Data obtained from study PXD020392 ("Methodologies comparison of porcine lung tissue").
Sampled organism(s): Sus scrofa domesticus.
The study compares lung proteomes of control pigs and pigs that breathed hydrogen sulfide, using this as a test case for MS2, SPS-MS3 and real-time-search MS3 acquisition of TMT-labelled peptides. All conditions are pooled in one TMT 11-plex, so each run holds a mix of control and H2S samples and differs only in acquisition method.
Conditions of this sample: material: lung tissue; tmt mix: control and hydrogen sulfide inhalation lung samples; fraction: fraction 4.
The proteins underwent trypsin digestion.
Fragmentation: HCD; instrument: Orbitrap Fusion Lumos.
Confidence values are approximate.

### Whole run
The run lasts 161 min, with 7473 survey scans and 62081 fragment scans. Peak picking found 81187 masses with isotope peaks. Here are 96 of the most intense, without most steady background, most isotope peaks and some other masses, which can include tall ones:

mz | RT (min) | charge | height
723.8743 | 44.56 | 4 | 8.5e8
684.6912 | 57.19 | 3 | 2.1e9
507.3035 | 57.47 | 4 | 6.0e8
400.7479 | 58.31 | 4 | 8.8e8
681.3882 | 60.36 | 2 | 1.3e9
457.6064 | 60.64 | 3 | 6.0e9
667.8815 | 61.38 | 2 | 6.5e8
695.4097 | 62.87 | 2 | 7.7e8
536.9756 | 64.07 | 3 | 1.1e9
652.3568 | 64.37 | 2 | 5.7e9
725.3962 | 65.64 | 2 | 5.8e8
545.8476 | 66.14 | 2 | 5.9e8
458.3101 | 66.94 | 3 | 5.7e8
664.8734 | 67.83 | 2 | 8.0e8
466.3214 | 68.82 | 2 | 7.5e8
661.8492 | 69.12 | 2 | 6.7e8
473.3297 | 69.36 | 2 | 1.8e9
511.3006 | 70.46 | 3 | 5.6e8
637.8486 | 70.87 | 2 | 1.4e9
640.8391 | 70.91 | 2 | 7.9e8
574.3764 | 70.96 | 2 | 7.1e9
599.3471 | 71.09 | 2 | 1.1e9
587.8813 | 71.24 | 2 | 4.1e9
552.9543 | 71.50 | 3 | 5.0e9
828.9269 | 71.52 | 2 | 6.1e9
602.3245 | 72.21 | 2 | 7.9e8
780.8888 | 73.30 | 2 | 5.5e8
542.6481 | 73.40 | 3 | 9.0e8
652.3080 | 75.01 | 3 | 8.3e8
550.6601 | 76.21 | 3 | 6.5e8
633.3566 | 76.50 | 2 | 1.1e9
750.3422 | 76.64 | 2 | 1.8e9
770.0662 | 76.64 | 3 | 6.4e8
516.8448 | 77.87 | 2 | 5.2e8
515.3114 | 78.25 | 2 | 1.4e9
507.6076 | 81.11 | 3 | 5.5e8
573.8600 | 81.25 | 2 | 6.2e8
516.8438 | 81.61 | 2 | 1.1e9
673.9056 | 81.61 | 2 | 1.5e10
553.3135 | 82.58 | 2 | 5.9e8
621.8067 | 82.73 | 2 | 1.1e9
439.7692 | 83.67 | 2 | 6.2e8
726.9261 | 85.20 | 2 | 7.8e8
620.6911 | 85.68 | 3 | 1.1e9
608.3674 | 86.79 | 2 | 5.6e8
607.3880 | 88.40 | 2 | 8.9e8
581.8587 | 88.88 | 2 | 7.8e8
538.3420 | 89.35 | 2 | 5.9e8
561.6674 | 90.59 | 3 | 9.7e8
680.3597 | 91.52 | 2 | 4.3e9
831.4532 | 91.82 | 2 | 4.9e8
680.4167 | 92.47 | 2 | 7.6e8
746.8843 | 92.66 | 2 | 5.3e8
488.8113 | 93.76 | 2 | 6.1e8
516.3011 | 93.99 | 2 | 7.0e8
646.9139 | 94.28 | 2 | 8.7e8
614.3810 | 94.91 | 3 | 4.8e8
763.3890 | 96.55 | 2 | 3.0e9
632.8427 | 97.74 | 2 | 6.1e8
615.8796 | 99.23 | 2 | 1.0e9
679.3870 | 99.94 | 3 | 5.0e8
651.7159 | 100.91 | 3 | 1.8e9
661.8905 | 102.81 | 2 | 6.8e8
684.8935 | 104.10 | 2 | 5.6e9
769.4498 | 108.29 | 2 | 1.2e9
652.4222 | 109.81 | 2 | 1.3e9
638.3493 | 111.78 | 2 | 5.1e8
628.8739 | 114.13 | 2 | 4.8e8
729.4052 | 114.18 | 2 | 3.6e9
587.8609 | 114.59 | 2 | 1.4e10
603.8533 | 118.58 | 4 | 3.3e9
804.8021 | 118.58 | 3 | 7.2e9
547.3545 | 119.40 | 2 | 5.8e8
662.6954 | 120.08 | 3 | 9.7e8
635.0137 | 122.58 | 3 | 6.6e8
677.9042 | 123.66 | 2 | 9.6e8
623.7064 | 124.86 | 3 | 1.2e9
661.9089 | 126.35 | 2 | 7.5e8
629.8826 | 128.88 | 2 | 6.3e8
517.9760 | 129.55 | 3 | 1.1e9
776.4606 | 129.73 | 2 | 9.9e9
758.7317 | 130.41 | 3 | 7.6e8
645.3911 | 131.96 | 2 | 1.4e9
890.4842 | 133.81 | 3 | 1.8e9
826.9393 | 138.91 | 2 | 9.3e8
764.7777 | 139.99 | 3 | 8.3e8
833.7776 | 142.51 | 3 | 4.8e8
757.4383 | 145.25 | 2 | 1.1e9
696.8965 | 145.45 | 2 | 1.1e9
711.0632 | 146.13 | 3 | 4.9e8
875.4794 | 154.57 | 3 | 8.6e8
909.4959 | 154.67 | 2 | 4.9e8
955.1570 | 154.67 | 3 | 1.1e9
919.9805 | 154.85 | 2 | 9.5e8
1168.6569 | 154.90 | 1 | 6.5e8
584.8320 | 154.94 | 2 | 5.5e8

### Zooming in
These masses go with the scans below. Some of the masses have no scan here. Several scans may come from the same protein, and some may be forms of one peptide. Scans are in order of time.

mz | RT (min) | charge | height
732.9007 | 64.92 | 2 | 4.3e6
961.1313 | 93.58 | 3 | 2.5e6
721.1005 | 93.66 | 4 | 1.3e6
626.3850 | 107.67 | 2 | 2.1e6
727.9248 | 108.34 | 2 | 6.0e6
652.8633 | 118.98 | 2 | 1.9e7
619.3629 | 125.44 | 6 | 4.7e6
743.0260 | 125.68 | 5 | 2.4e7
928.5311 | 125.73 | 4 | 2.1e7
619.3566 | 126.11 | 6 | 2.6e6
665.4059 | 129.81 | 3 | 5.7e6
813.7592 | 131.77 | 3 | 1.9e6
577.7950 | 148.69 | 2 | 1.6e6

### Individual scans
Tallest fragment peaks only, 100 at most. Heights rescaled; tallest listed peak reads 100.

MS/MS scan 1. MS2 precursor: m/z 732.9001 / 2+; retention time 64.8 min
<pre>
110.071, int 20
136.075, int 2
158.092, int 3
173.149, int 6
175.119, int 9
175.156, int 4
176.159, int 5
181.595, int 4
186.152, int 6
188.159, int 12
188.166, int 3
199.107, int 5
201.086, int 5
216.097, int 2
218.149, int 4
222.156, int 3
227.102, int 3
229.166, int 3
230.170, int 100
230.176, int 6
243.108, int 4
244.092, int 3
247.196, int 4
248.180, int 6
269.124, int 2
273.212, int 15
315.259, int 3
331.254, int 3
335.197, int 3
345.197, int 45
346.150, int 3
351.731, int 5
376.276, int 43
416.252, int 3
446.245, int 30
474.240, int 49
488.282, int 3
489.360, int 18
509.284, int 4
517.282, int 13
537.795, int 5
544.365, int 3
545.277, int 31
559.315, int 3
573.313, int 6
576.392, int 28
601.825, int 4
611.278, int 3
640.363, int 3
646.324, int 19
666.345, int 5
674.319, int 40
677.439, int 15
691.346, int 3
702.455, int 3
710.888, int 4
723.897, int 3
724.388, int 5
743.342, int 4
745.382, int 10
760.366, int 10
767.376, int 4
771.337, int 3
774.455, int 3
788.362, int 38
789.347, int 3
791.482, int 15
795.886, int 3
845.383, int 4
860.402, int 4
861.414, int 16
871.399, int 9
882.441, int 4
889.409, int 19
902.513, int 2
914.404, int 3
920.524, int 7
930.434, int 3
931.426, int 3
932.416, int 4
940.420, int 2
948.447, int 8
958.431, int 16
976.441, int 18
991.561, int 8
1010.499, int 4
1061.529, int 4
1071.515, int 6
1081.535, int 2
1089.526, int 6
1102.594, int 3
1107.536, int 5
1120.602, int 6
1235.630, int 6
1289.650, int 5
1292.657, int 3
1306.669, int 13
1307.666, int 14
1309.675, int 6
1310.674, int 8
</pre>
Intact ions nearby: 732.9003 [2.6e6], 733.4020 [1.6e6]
Fragment matches:
201.086  int. EA
216.097  int. NT
230.170  tag ion
244.092  int. EN
345.197  b1
376.276  y1
446.245  a2
474.240  b2
489.360  y2
517.282  a3
545.277  b3
576.392  y3
646.324  a4
674.319  b4
677.439  y4
723.897  parent-H2O²⁺
724.388  parent-NH3²⁺
760.366  a5
771.337  b5-NH3
774.455  y5-NH3
788.362  b5
791.482  y5
861.414  a6
871.399  b6-H2O
889.409  b6
902.513  y6-H2O
920.524  y6
948.447  a7
958.431  b7-H2O
976.441  b7
991.561  y7
1061.529  a8
1071.515  b8-H2O
1089.526  b8
1102.594  y8-H2O
1120.602  y8
Peptide call: (+229.16)-DEAENTSLK(+229.16) (confident)

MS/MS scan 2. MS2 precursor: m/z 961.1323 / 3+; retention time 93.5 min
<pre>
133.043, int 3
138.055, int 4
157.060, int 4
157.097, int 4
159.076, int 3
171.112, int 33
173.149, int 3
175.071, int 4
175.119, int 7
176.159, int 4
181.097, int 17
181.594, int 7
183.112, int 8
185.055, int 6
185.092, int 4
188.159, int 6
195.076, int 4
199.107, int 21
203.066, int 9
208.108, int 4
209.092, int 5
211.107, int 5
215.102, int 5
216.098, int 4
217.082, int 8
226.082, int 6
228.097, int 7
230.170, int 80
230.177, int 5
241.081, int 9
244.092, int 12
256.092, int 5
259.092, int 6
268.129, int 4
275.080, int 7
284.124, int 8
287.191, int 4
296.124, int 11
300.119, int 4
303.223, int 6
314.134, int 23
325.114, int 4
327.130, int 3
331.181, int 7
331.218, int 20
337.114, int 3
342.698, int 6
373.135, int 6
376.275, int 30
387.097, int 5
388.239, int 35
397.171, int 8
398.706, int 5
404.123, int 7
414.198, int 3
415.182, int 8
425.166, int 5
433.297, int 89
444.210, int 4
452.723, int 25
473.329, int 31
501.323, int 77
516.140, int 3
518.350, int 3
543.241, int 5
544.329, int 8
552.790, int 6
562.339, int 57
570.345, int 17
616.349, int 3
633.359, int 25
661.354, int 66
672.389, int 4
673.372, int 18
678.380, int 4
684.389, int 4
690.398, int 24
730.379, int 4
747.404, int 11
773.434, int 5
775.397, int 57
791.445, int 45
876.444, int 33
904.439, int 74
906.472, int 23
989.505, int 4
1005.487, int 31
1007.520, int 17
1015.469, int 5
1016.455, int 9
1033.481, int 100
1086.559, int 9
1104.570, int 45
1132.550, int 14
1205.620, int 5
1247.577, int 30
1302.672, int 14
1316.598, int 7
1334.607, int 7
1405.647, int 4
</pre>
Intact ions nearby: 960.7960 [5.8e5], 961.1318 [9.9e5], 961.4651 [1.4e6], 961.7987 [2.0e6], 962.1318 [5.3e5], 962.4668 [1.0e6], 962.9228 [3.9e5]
Fragment matches:
133.043  imm. C(cam)
157.060  int. SS-H2O
157.097  int. SP-CO
159.076  int. SA
171.112  int. GL
175.071  int. SS
181.097  int. PT-H2O
185.055  int. DS-H2O
185.092  int. SP
199.107  int. PT
203.066  int. DS
215.102  int. VD
216.098  int. NE-CO
217.082  int. TD
226.082  int. NE-H2O
230.170  tag ion
241.081  int. EE-H2O
244.092  int. NE
259.092  int. EE
275.080  int. C(+57.02)N
296.124  int. PTD-H2O
303.223  a1
314.134  int. PTD
331.218  b1
373.135  int. NEE
376.275  y1
388.239  b2
404.123  int. C(+57.02)NE
415.182  int. TPTD
433.297  y2
473.329  a3
501.323  b3
543.241  int. PTDTQ
544.329  y3-H2O
552.790  y8²⁺
562.339  y3
633.359  a4
661.354  b4
672.389  y4-H2O
673.372  y4-NH3
690.398  y4
747.404  a5
773.434  y5-H2O
775.397  b5
791.445  y5
876.444  a6
904.439  b6
906.472  y6
989.505  y7-H2O
1005.487  a7
1007.520  y7
1015.469  b7-H2O
1016.455  b7-NH3
1033.481  b7
1086.559  y8-H2O
1104.570  y8
1132.550  b8
1205.620  y9
1247.577  b9
1302.672  y10
1316.598  b10-H2O
1334.607  b10
1405.647  b11
Peptide call: (+229.16)-TGLC(+57.02)NEEVDSASSPTPTDTQEGK(+229.16) (confident)

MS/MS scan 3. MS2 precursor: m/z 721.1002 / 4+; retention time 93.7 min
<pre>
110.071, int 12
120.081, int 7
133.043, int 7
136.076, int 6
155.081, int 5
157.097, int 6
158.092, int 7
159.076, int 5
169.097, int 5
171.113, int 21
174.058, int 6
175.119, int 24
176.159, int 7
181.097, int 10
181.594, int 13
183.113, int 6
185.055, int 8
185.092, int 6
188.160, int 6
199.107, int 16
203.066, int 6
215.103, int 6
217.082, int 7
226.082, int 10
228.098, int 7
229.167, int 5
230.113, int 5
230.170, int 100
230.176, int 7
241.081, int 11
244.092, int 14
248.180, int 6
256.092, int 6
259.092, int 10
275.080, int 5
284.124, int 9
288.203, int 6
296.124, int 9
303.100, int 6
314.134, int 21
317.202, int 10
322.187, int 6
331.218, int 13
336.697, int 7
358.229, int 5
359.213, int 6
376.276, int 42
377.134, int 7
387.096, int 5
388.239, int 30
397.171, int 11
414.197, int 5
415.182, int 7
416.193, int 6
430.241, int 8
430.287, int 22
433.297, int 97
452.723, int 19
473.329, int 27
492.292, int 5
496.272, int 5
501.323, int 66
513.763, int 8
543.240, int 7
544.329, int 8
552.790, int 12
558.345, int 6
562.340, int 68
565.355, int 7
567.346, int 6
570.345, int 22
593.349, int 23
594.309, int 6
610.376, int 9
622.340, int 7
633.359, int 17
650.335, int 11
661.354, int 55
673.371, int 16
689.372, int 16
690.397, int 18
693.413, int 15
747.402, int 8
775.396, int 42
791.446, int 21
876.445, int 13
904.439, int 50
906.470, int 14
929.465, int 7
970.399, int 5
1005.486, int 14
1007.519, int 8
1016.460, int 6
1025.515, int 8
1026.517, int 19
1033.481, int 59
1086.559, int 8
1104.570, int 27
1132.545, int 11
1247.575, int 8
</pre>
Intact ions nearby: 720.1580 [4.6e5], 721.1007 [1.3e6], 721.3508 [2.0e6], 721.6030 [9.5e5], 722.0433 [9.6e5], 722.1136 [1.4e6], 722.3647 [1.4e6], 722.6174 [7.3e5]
The same neutral mass as scan 2, in a different charge state and at about the same time. Shared peaks include that scan's y2, y3, y4, y5, y6, y7, y8 and y8²⁺.
Fragment matches:
133.043  imm. C(cam)
157.097  int. SP-CO
159.076  int. SA
171.113  int. GL
181.097  int. PT-H2O
185.055  int. DS-H2O
185.092  int. SP
199.107  int. PT
203.066  int. DS
215.103  int. VD
217.082  int. TD
226.082  int. NE-H2O
230.113  int. TQ
230.170  tag ion
241.081  int. EE-H2O
244.092  int. NE
259.092  int. EE
275.080  int. C(+57.02)N
296.124  int. PTD-H2O
314.134  int. PTD
331.218  b1
336.697  y4-H2O²⁺
376.276  y1
388.239  b2
415.182  int. TPTD
433.297  y2
473.329  a3
501.323  b3
543.240  int. PTDTQ
544.329  y3-H2O
552.790  y8²⁺
562.340  y3
594.309  y9-H2O²⁺
633.359  a4
661.354  b4
673.371  y4-NH3
690.397  y4
747.402  a5
775.396  b5
791.446  y5
876.445  a6
904.439  b6
906.470  y6
1005.486  a7
1007.519  y7
1016.460  b7-NH3
1033.481  b7
1086.559  y8-H2O
1104.570  y8
1132.545  b8
1247.575  b9
Peptide call: (+229.16)-TGLC(+57.02)NEEVDSASSPTPTDTQEGK(+229.16) (confident)

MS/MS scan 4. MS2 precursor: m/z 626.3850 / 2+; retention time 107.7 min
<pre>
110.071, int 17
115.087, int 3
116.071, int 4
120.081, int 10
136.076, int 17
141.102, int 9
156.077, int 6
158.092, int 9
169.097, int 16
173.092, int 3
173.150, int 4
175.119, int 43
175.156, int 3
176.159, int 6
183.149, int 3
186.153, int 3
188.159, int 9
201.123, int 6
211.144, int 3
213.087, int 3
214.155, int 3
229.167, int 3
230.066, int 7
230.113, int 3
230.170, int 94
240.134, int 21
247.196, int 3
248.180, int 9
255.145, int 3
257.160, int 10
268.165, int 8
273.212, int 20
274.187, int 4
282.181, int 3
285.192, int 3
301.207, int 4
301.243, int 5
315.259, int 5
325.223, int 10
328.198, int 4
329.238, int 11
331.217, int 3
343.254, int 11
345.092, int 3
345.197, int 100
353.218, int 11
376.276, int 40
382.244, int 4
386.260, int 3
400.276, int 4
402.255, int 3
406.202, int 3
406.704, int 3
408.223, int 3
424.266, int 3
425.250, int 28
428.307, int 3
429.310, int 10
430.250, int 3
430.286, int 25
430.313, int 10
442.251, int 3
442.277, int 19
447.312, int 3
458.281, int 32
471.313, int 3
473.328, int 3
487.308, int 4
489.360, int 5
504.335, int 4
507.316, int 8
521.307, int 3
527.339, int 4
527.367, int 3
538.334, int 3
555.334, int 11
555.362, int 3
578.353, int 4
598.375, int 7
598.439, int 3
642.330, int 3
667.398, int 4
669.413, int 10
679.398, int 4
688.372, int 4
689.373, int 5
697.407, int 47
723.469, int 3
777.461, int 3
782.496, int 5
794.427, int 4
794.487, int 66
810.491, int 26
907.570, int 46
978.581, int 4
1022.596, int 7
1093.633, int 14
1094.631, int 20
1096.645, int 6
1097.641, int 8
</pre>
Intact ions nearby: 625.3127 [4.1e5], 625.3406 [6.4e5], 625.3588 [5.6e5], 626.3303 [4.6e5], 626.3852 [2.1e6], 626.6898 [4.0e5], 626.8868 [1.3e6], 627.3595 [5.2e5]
Fragment matches:
141.102  int. PA-CO
158.092  y1-NH3
169.097  int. PA
175.119  y1
183.149  int. IP-CO
211.144  int. IP
230.170  tag ion
240.134  int. PAA
257.160  y2-NH3
268.165  int. PAV
274.187  y2
282.181  int. IPA
328.198  y3-NH3
345.197  b1
353.218  int. IPAA
424.266  y4-H2O
425.250  y4-NH3
430.286  a2
442.277  y4
458.281  b2
521.307  int. PAALPA
527.339  a3
538.334  y5-NH3
555.334  b3
555.362  y5
669.413  a5
679.398  b5-H2O
697.407  b5
777.461  y8-NH3
782.496  a6
794.487  y8
810.491  b6
907.570  y9
978.581  b8
Peptide call: (+229.16)-DIPAALPAVR (confident)

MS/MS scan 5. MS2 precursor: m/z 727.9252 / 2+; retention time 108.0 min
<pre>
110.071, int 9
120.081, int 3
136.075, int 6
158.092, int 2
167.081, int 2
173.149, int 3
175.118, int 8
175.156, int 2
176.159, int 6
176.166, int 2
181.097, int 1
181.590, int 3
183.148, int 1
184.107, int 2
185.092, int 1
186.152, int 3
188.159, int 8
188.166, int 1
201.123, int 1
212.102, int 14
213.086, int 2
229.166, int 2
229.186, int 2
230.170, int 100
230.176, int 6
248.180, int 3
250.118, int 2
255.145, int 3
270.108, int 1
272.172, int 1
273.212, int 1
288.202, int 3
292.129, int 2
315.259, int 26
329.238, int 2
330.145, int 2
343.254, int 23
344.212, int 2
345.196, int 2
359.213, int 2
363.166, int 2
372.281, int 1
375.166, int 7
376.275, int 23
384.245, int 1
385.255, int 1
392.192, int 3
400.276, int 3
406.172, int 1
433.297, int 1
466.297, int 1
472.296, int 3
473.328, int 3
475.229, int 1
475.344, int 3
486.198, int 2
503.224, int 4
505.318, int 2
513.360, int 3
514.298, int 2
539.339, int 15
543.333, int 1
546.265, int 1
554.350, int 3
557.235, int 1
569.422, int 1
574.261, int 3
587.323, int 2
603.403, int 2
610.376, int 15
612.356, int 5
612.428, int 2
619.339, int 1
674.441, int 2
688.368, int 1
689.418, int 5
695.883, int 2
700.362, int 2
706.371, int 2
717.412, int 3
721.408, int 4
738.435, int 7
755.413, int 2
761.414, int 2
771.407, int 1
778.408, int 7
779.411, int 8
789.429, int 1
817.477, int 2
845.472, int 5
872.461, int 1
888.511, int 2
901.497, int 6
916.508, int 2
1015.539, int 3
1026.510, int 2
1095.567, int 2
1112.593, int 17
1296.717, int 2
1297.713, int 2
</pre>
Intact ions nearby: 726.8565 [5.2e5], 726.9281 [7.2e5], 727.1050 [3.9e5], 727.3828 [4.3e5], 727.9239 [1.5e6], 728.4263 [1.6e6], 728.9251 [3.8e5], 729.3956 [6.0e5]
Fragment matches:
136.075  imm. Y
230.170  tag ion
315.259  a1
343.254  b1
363.166  int. YQA
375.166  int. PNY
376.275  y1
406.172  int. NYQ
503.224  int. PNYQ
539.339  y2
554.350  b3
574.261  int. PNYQA
610.376  y3
689.418  a4
717.412  b4
721.408  y4-NH3
738.435  y4
817.477  a5
845.472  b5
888.511  a6
901.497  y5
916.508  b6
1015.539  y6
1095.567  y7-NH3
1112.593  y7
Peptide call: (+229.16)-LPNYQAYK(+229.16) (confident)

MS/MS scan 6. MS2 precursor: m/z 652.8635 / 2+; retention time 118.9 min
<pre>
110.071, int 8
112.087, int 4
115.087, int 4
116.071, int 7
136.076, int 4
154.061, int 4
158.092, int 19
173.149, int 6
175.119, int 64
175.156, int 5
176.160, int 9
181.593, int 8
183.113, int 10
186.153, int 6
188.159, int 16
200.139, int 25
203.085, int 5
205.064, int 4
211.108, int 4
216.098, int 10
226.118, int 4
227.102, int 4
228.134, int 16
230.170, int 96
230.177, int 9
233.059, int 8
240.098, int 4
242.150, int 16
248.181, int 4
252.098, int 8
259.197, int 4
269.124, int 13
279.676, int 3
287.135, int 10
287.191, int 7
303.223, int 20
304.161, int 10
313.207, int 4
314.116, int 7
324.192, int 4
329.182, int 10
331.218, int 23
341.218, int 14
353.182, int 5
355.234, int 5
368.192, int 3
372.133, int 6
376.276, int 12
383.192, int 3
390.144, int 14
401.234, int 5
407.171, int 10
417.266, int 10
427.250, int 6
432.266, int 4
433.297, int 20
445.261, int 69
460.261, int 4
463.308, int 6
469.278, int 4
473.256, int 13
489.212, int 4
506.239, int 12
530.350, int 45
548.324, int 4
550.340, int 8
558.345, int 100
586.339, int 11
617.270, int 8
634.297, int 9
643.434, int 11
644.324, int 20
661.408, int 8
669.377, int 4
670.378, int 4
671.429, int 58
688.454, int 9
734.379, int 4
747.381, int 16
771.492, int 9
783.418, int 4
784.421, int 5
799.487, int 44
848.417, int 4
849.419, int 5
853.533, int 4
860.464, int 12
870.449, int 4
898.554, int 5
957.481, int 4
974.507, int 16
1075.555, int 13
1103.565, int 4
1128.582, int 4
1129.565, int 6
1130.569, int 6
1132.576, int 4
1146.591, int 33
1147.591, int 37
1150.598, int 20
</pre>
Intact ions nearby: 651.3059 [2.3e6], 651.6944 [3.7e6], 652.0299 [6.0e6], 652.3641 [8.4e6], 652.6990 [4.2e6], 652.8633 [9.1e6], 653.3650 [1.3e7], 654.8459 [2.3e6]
Fragment matches:
112.087  imm. R-NH3
158.092  y1-NH3
175.119  y1
200.139  int. NL-CO
203.085  int. VC
205.064  int. CE-CO
228.134  int. NL
230.170  tag ion
233.059  int. CE
242.150  int. LQ
287.135  y2-NH3
303.223  a1
304.161  y2
331.218  b1
341.218  int. NLL
355.234  int. LLQ
390.144  y3-NH3
407.171  y3
417.266  a2
427.250  b2-H2O
445.261  b2
469.278  int. NLLQ
489.212  y4-NH3
506.239  y4
530.350  a3
558.345  b3
617.270  y5-NH3
634.297  y5
643.434  a4
671.429  b4
747.381  y6
771.492  a5
799.487  b5
860.464  y7
898.554  b6
957.481  y8-NH3
974.507  y8
Peptide call: (+229.16)-TNLLQVCER (confident)

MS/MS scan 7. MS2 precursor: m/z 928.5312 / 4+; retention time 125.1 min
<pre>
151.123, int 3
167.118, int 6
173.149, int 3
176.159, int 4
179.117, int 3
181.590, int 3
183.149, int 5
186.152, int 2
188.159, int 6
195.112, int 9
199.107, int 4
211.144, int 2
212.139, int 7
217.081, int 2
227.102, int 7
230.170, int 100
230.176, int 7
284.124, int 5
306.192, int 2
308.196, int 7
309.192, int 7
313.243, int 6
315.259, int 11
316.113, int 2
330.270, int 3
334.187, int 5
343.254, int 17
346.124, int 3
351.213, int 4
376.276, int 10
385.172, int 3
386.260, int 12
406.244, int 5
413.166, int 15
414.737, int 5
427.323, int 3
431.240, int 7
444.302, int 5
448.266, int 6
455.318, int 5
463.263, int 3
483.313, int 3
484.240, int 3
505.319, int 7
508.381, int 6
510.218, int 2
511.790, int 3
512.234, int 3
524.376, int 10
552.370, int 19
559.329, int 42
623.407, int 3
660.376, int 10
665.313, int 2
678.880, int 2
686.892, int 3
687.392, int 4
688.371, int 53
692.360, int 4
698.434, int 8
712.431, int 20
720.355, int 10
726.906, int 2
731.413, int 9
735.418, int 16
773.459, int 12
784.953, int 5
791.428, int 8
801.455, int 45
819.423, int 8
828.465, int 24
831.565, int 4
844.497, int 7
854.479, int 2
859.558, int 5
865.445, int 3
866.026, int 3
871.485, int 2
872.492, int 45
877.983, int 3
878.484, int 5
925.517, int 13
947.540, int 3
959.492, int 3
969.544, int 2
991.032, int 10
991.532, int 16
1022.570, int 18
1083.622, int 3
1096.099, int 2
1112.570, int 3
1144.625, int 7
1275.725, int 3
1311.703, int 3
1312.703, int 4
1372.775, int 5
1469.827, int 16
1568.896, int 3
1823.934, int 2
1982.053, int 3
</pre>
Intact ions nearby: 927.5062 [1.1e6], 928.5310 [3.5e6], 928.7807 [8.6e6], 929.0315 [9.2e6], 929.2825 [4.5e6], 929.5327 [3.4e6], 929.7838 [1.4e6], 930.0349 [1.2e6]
Fragment matches:
167.118  int. PP-CO
183.149  int. PL-CO
195.112  int. PP
199.107  int. PE-CO
211.144  int. PL
217.081  int. TD
227.102  int. PE
230.170  tag ion
284.124  int. PEG
308.196  int. PPL
315.259  a1
316.113  int. EGE
343.254  b1
346.124  int. TDE
351.213  int. PPR
376.276  y1
413.166  int. PEGE
414.737  y5²⁺
427.323  int. PK(+229.16)-CO
444.302  b2
448.266  int. PPPR
455.318  int. PK(+229.16)
463.263  y6²⁺
505.319  y2
511.790  y7²⁺
512.234  int. PEGEV
552.370  int. PPK(+229.16)
559.329  b3
623.407  int. APPK(+229.16)
660.376  a4
686.892  y10²⁺
687.392  y10²⁺ 13C
688.371  b4
712.431  b9²⁺
726.906  y11-NH3²⁺
731.413  y4
735.418  y11²⁺
773.459  a5
784.953  y12²⁺
801.455  b5
828.465  y5
844.497  a6
854.479  b6-H2O
859.558  int. PPK(+229.16)PPL
866.026  b12²⁺
872.492  b6
877.983  y14²⁺
878.484  y14²⁺ 13C
925.517  y6
969.544  b7
991.032  y16²⁺
991.532  y16²⁺ 13C
1022.570  y7
1096.099  y18²⁺
1144.625  y19²⁺
1275.725  y9
1372.775  y10
1469.827  y11
1568.896  y12
Peptide call: (+229.16)-LTDELAPPK(+229.16)PPLPEGEVPPPRPPPPEEK(+229.16) (confident)

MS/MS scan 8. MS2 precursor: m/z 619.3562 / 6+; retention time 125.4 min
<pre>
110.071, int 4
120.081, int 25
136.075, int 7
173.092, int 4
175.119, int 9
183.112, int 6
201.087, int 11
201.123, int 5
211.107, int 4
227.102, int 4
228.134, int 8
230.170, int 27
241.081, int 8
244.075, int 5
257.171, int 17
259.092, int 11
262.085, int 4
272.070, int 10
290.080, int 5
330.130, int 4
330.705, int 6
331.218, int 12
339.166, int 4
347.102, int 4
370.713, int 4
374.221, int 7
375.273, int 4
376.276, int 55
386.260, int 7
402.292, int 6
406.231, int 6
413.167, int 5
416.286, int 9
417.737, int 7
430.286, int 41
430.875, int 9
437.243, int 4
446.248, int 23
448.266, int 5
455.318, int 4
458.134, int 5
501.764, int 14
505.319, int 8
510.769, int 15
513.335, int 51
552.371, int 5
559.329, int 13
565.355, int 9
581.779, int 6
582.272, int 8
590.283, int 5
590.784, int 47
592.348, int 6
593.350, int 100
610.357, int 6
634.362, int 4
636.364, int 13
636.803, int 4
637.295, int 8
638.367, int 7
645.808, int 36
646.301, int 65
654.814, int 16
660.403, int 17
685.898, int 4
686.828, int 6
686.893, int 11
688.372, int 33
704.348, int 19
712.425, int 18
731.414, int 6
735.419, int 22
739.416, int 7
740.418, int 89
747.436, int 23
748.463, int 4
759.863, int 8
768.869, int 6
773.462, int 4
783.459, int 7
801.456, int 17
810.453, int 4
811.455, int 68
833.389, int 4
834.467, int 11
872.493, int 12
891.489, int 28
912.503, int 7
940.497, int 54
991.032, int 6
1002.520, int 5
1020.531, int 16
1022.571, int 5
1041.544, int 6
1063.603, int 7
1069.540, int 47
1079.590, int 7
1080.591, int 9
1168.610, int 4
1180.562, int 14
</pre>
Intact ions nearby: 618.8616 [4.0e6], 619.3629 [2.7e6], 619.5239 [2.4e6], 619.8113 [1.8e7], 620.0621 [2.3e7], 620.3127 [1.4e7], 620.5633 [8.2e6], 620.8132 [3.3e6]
The same neutral mass as scan 7, in a different charge state and at about the same time. The peaks in common include scan 7's b9²⁺, y1, y2, y4, y7, y10²⁺, y11²⁺ and y16²⁺.
Fragment matches:
230.170  tag ion
376.276  y1
413.167  int. PEGE
437.243  int. PLPE
448.266  int. PPPR
505.319  y2
552.371  int. PPK(+229.16)
559.329  b3
634.362  y3
638.367  y9²⁺
686.893  y10²⁺
688.372  b4
712.425  b9²⁺
731.414  y4
735.419  y11²⁺
773.462  a5
801.456  b5
810.453  y5-H2O
872.493  b6
991.032  y16²⁺
1022.571  y7
1063.603  b16-NH3²⁺
Peptide call: (+229.16)-LTDELAPPK(+229.16)PPLPEGEVPPPRPPPPEEK(+229.16) (confident)
Probably co-isolated: (+229.16)-TVYFAEEVQC(+57.02)EGSSFHK(+229.16) (4+, m/z 619.81): b2 430.286, y2 513.335, b3 593.350, y3 660.403, b4 740.418, y4 747.436, b5 811.455, y5 834.467, y6 891.489, b6 940.497, y7 1020.531, b7 1069.540, b8 1168.610, y8 1180.562

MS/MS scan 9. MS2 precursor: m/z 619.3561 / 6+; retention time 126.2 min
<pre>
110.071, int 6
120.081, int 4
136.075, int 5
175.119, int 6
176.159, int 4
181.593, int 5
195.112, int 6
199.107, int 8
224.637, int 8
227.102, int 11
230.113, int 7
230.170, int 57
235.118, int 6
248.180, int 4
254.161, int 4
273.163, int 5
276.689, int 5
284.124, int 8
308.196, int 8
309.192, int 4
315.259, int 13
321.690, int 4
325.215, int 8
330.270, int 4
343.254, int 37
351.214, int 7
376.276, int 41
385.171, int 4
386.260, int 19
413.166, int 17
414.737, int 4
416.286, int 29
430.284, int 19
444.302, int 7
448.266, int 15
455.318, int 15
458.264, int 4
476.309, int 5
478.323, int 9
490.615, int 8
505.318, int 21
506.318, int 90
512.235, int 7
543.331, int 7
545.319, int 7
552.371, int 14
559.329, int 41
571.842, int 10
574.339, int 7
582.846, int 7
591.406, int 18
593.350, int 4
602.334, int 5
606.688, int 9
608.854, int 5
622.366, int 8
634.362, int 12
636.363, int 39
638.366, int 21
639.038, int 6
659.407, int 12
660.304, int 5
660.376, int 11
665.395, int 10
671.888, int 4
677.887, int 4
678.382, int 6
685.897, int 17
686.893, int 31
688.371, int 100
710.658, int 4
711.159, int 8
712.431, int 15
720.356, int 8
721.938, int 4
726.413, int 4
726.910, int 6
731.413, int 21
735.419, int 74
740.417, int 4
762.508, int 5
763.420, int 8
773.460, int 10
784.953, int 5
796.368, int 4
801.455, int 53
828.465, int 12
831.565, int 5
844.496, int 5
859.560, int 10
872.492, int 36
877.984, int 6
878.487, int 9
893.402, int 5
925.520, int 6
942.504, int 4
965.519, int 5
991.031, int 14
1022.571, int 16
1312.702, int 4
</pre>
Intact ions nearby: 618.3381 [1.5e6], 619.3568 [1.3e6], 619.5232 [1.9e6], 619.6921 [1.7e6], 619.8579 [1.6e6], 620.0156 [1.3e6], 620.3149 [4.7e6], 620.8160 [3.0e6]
The same precursor as scan 8. The peaks in common include scan 8's y2, y3, y4, y7, y9²⁺, y10²⁺, y11²⁺ and y16²⁺.
Fragment matches:
195.112  int. PP
199.107  int. PE-CO
227.102  int. PE
230.170  tag ion
254.161  int. PR
284.124  int. PEG
308.196  int. PPL
315.259  a1
343.254  b1
351.214  int. PPR
376.276  y1
413.166  int. PEGE
414.737  y5²⁺
444.302  b2
448.266  int. PPPR
455.318  int. PK(+229.16)
458.264  y10³⁺
490.615  y11³⁺
505.318  y2
512.235  int. PEGEV
545.319  int. PPPRP
552.371  int. PPK(+229.16)
559.329  b3
634.362  y3
638.366  y9²⁺
660.376  a4
677.887  y10-H2O²⁺
678.382  y10-NH3²⁺
686.893  y10²⁺
688.371  b4
712.431  b9²⁺
726.413  y11-H2O²⁺
726.910  y11-NH3²⁺
731.413  y4
735.419  y11²⁺
762.508  int. PK(+229.16)PPL
763.420  y19³⁺
773.460  a5
784.953  y12²⁺
801.455  b5
828.465  y5
844.496  a6
859.560  int. PPK(+229.16)PPL
872.492  b6
877.984  y14²⁺
878.487  y14²⁺ 13C
925.520  y6
942.504  y15²⁺
991.031  y16²⁺
1022.571  y7
Peptide call: (+229.16)-LTDELAPPK(+229.16)PPLPEGEVPPPRPPPPEEK(+229.16) (confident)

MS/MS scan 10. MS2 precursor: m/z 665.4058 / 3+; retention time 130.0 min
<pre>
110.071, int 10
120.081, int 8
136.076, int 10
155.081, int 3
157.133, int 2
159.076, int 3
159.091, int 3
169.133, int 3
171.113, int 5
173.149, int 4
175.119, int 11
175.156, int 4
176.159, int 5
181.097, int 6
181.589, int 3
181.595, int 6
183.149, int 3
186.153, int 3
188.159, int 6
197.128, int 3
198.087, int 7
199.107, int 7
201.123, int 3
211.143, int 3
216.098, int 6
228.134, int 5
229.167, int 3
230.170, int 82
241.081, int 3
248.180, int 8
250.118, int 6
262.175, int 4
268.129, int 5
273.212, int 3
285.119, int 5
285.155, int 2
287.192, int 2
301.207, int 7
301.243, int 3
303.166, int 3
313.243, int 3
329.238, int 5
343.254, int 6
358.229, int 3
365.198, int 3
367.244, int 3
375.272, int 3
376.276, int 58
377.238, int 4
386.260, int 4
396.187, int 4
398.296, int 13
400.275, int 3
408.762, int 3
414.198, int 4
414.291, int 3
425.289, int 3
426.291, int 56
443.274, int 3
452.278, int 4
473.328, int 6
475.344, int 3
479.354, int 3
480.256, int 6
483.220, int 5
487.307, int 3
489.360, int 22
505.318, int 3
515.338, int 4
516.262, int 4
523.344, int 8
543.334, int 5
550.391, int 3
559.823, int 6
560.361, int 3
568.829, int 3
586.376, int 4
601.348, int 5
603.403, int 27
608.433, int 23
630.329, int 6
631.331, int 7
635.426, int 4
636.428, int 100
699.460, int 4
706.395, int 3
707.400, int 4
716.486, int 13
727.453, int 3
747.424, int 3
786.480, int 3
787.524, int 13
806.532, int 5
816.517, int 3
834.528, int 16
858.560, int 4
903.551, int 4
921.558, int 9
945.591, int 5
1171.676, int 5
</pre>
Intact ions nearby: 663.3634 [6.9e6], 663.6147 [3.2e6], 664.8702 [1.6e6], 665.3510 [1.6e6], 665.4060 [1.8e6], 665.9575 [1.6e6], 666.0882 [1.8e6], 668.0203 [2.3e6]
Fragment matches:
159.076  int. SA
169.133  int. VP-CO
171.113  int. PT-CO
181.097  int. PT-H2O
183.149  int. PL-CO
197.128  int. VP
198.087  int. SQ-H2O
199.107  int. PT
211.143  int. PL
216.098  int. SQ
228.134  int. LN
230.170  tag ion
376.276  y1
398.296  a2
414.198  int. PTSQ
426.291  b2
489.360  y2
523.344  b3
586.376  y3-NH3
603.403  y3
608.433  a4
636.428  b4
699.460  y4-NH3
716.486  y4
787.524  y5
806.532  a6
816.517  b6-H2O
834.528  b6
858.560  y6
903.551  b7-H2O
921.558  b7
945.591  y7
Peptide call: (+229.16)-PVPLPTSQSAALNLK(+229.16) (confident)

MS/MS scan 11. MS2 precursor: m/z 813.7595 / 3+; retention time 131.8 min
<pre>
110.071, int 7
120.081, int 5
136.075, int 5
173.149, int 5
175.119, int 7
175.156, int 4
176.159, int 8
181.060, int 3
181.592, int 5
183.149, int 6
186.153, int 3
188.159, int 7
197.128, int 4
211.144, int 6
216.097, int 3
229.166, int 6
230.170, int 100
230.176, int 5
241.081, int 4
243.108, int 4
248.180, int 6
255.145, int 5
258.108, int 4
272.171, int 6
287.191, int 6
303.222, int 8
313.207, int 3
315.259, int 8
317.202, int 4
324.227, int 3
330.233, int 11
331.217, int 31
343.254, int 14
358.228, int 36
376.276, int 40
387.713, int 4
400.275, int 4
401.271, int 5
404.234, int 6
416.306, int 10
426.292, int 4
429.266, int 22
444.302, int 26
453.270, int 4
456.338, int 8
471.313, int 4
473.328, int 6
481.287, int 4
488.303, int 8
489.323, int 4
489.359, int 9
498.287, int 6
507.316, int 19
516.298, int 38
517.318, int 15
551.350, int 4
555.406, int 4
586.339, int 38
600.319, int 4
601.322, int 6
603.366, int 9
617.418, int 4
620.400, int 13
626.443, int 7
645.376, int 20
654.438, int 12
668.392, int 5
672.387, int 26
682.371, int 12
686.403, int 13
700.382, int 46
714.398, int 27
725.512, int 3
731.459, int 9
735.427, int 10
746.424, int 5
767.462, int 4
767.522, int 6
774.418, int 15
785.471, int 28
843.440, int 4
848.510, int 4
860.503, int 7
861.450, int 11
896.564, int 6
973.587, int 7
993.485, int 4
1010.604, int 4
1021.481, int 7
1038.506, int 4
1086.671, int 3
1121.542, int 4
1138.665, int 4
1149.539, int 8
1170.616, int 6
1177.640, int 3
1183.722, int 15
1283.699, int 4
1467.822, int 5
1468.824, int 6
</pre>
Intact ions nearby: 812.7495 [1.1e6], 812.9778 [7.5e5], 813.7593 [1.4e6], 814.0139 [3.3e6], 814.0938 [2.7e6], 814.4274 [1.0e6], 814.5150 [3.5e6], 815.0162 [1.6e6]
Fragment matches:
230.170  tag ion
317.202  b1
376.276  y1
404.234  b2
489.323  a3
507.316  y2
517.318  b3
620.400  y3
645.376  b4
735.427  y4
746.424  a5
774.418  b5
843.440  b6-H2O
848.510  y5
861.450  b6
993.485  a7
1021.481  b7
1121.542  a8
1149.539  b8
1177.640  y8
Peptide call: (+229.16)-SSLQESC(+57.02)QISQNLDIMK(+229.16) (confident)
Probably co-isolated: (+229.16)-TLPLLENQIK(+229.16) (2+, m/z 814.01): b2 444.302, y2 489.359, y3 617.418, b4 654.438, y4 731.459, b5 767.522, y5 860.503, b6 896.564, y6 973.587, b7 1010.604, y7 1086.671, b8 1138.665, y8 1183.722

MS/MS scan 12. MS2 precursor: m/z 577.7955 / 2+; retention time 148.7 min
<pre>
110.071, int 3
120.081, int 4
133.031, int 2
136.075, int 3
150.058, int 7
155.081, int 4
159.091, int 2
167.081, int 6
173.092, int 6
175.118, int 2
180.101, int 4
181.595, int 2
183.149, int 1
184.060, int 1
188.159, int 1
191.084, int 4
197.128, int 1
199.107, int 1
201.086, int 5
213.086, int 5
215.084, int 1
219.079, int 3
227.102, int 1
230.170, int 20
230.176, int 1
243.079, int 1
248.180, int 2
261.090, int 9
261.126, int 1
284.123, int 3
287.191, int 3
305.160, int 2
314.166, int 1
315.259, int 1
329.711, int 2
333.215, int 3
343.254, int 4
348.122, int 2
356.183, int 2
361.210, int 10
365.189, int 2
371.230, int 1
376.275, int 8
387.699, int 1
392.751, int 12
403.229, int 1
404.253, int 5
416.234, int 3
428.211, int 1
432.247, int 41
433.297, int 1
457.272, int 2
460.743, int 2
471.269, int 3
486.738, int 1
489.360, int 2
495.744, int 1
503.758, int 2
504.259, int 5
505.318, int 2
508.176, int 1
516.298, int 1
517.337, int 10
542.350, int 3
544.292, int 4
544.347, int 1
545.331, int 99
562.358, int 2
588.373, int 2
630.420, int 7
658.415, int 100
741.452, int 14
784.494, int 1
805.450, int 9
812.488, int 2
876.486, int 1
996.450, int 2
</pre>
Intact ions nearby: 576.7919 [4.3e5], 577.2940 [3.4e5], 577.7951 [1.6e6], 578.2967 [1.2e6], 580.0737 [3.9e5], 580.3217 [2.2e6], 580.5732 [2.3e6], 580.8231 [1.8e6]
Fragment matches:
150.058  y1
173.092  int. AE-CO
191.084  int. M(+15.99)A-CO
201.086  int. AE
219.079  int. M(+15.99)A
230.170  tag ion
261.090  y2-H2O
261.126  int. LM(+15.99)
333.215  a1
348.122  int. M(+15.99)AE
361.210  b1
404.253  a2
432.247  b2
517.337  a3
545.331  b3
630.420  a4
658.415  b4
741.452  b5-CH4SO
805.450  b5
812.488  b6-CH4SO
876.486  b6
Peptide call: (+229.16)-MALLM(+15.99)AEM (confident)

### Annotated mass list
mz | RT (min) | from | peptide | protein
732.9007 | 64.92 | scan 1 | (+229.16)-DEAENTSLK(+229.16) | COBLL1
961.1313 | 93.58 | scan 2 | (+229.16)-TGLC(+57.02)NEEVDSASSPTPTDTQEGK(+229.16) | COBLL1
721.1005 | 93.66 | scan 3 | (+229.16)-TGLC(+57.02)NEEVDSASSPTPTDTQEGK(+229.16) | COBLL1
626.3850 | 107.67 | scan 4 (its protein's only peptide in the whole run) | (+229.16)-DIPAALPAVR | YIPF3 (rests on one peptide)
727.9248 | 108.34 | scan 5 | (+229.16)-LPNYQAYK(+229.16) | COBLL1
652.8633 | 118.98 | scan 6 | (+229.16)-TNLLQVCER | VCL
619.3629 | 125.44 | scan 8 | (+229.16)-LTDELAPPK(+229.16)PPLPEGEVPPPRPPPPEEK(+229.16) | VCL
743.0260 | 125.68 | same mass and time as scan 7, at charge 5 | (+229.16)-LTDELAPPK(+229.16)PPLPEGEVPPPRPPPPEEK(+229.16) | VCL
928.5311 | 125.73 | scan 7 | (+229.16)-LTDELAPPK(+229.16)PPLPEGEVPPPRPPPPEEK(+229.16) | VCL
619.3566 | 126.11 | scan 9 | (+229.16)-LTDELAPPK(+229.16)PPLPEGEVPPPRPPPPEEK(+229.16) | VCL
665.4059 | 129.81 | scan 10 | (+229.16)-PVPLPTSQSAALNLK(+229.16) | COBLL1
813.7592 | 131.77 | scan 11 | (+229.16)-SSLQESC(+57.02)QISQNLDIMK(+229.16) | COBLL1
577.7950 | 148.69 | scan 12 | (+229.16)-MALLM(+15.99)AEM | VCL

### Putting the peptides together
- Scans 1, 2, 3, 5, 10 and 11: 5 peptides of Cordon-bleu WH2 repeat protein like 1 (COBLL1, A0A4X1VPH3). These scans cover residues 434-450, 689-697, 817-824, 1215-1229 and 1264-1286 of its 1395 residues.
- Scans 6, 7, 8, 9 and 12: 3 peptides of Vinculin (VCL, P26234). These scans cover residues 855-882, 995-1002 and 1048-1056 of its 1135 residues.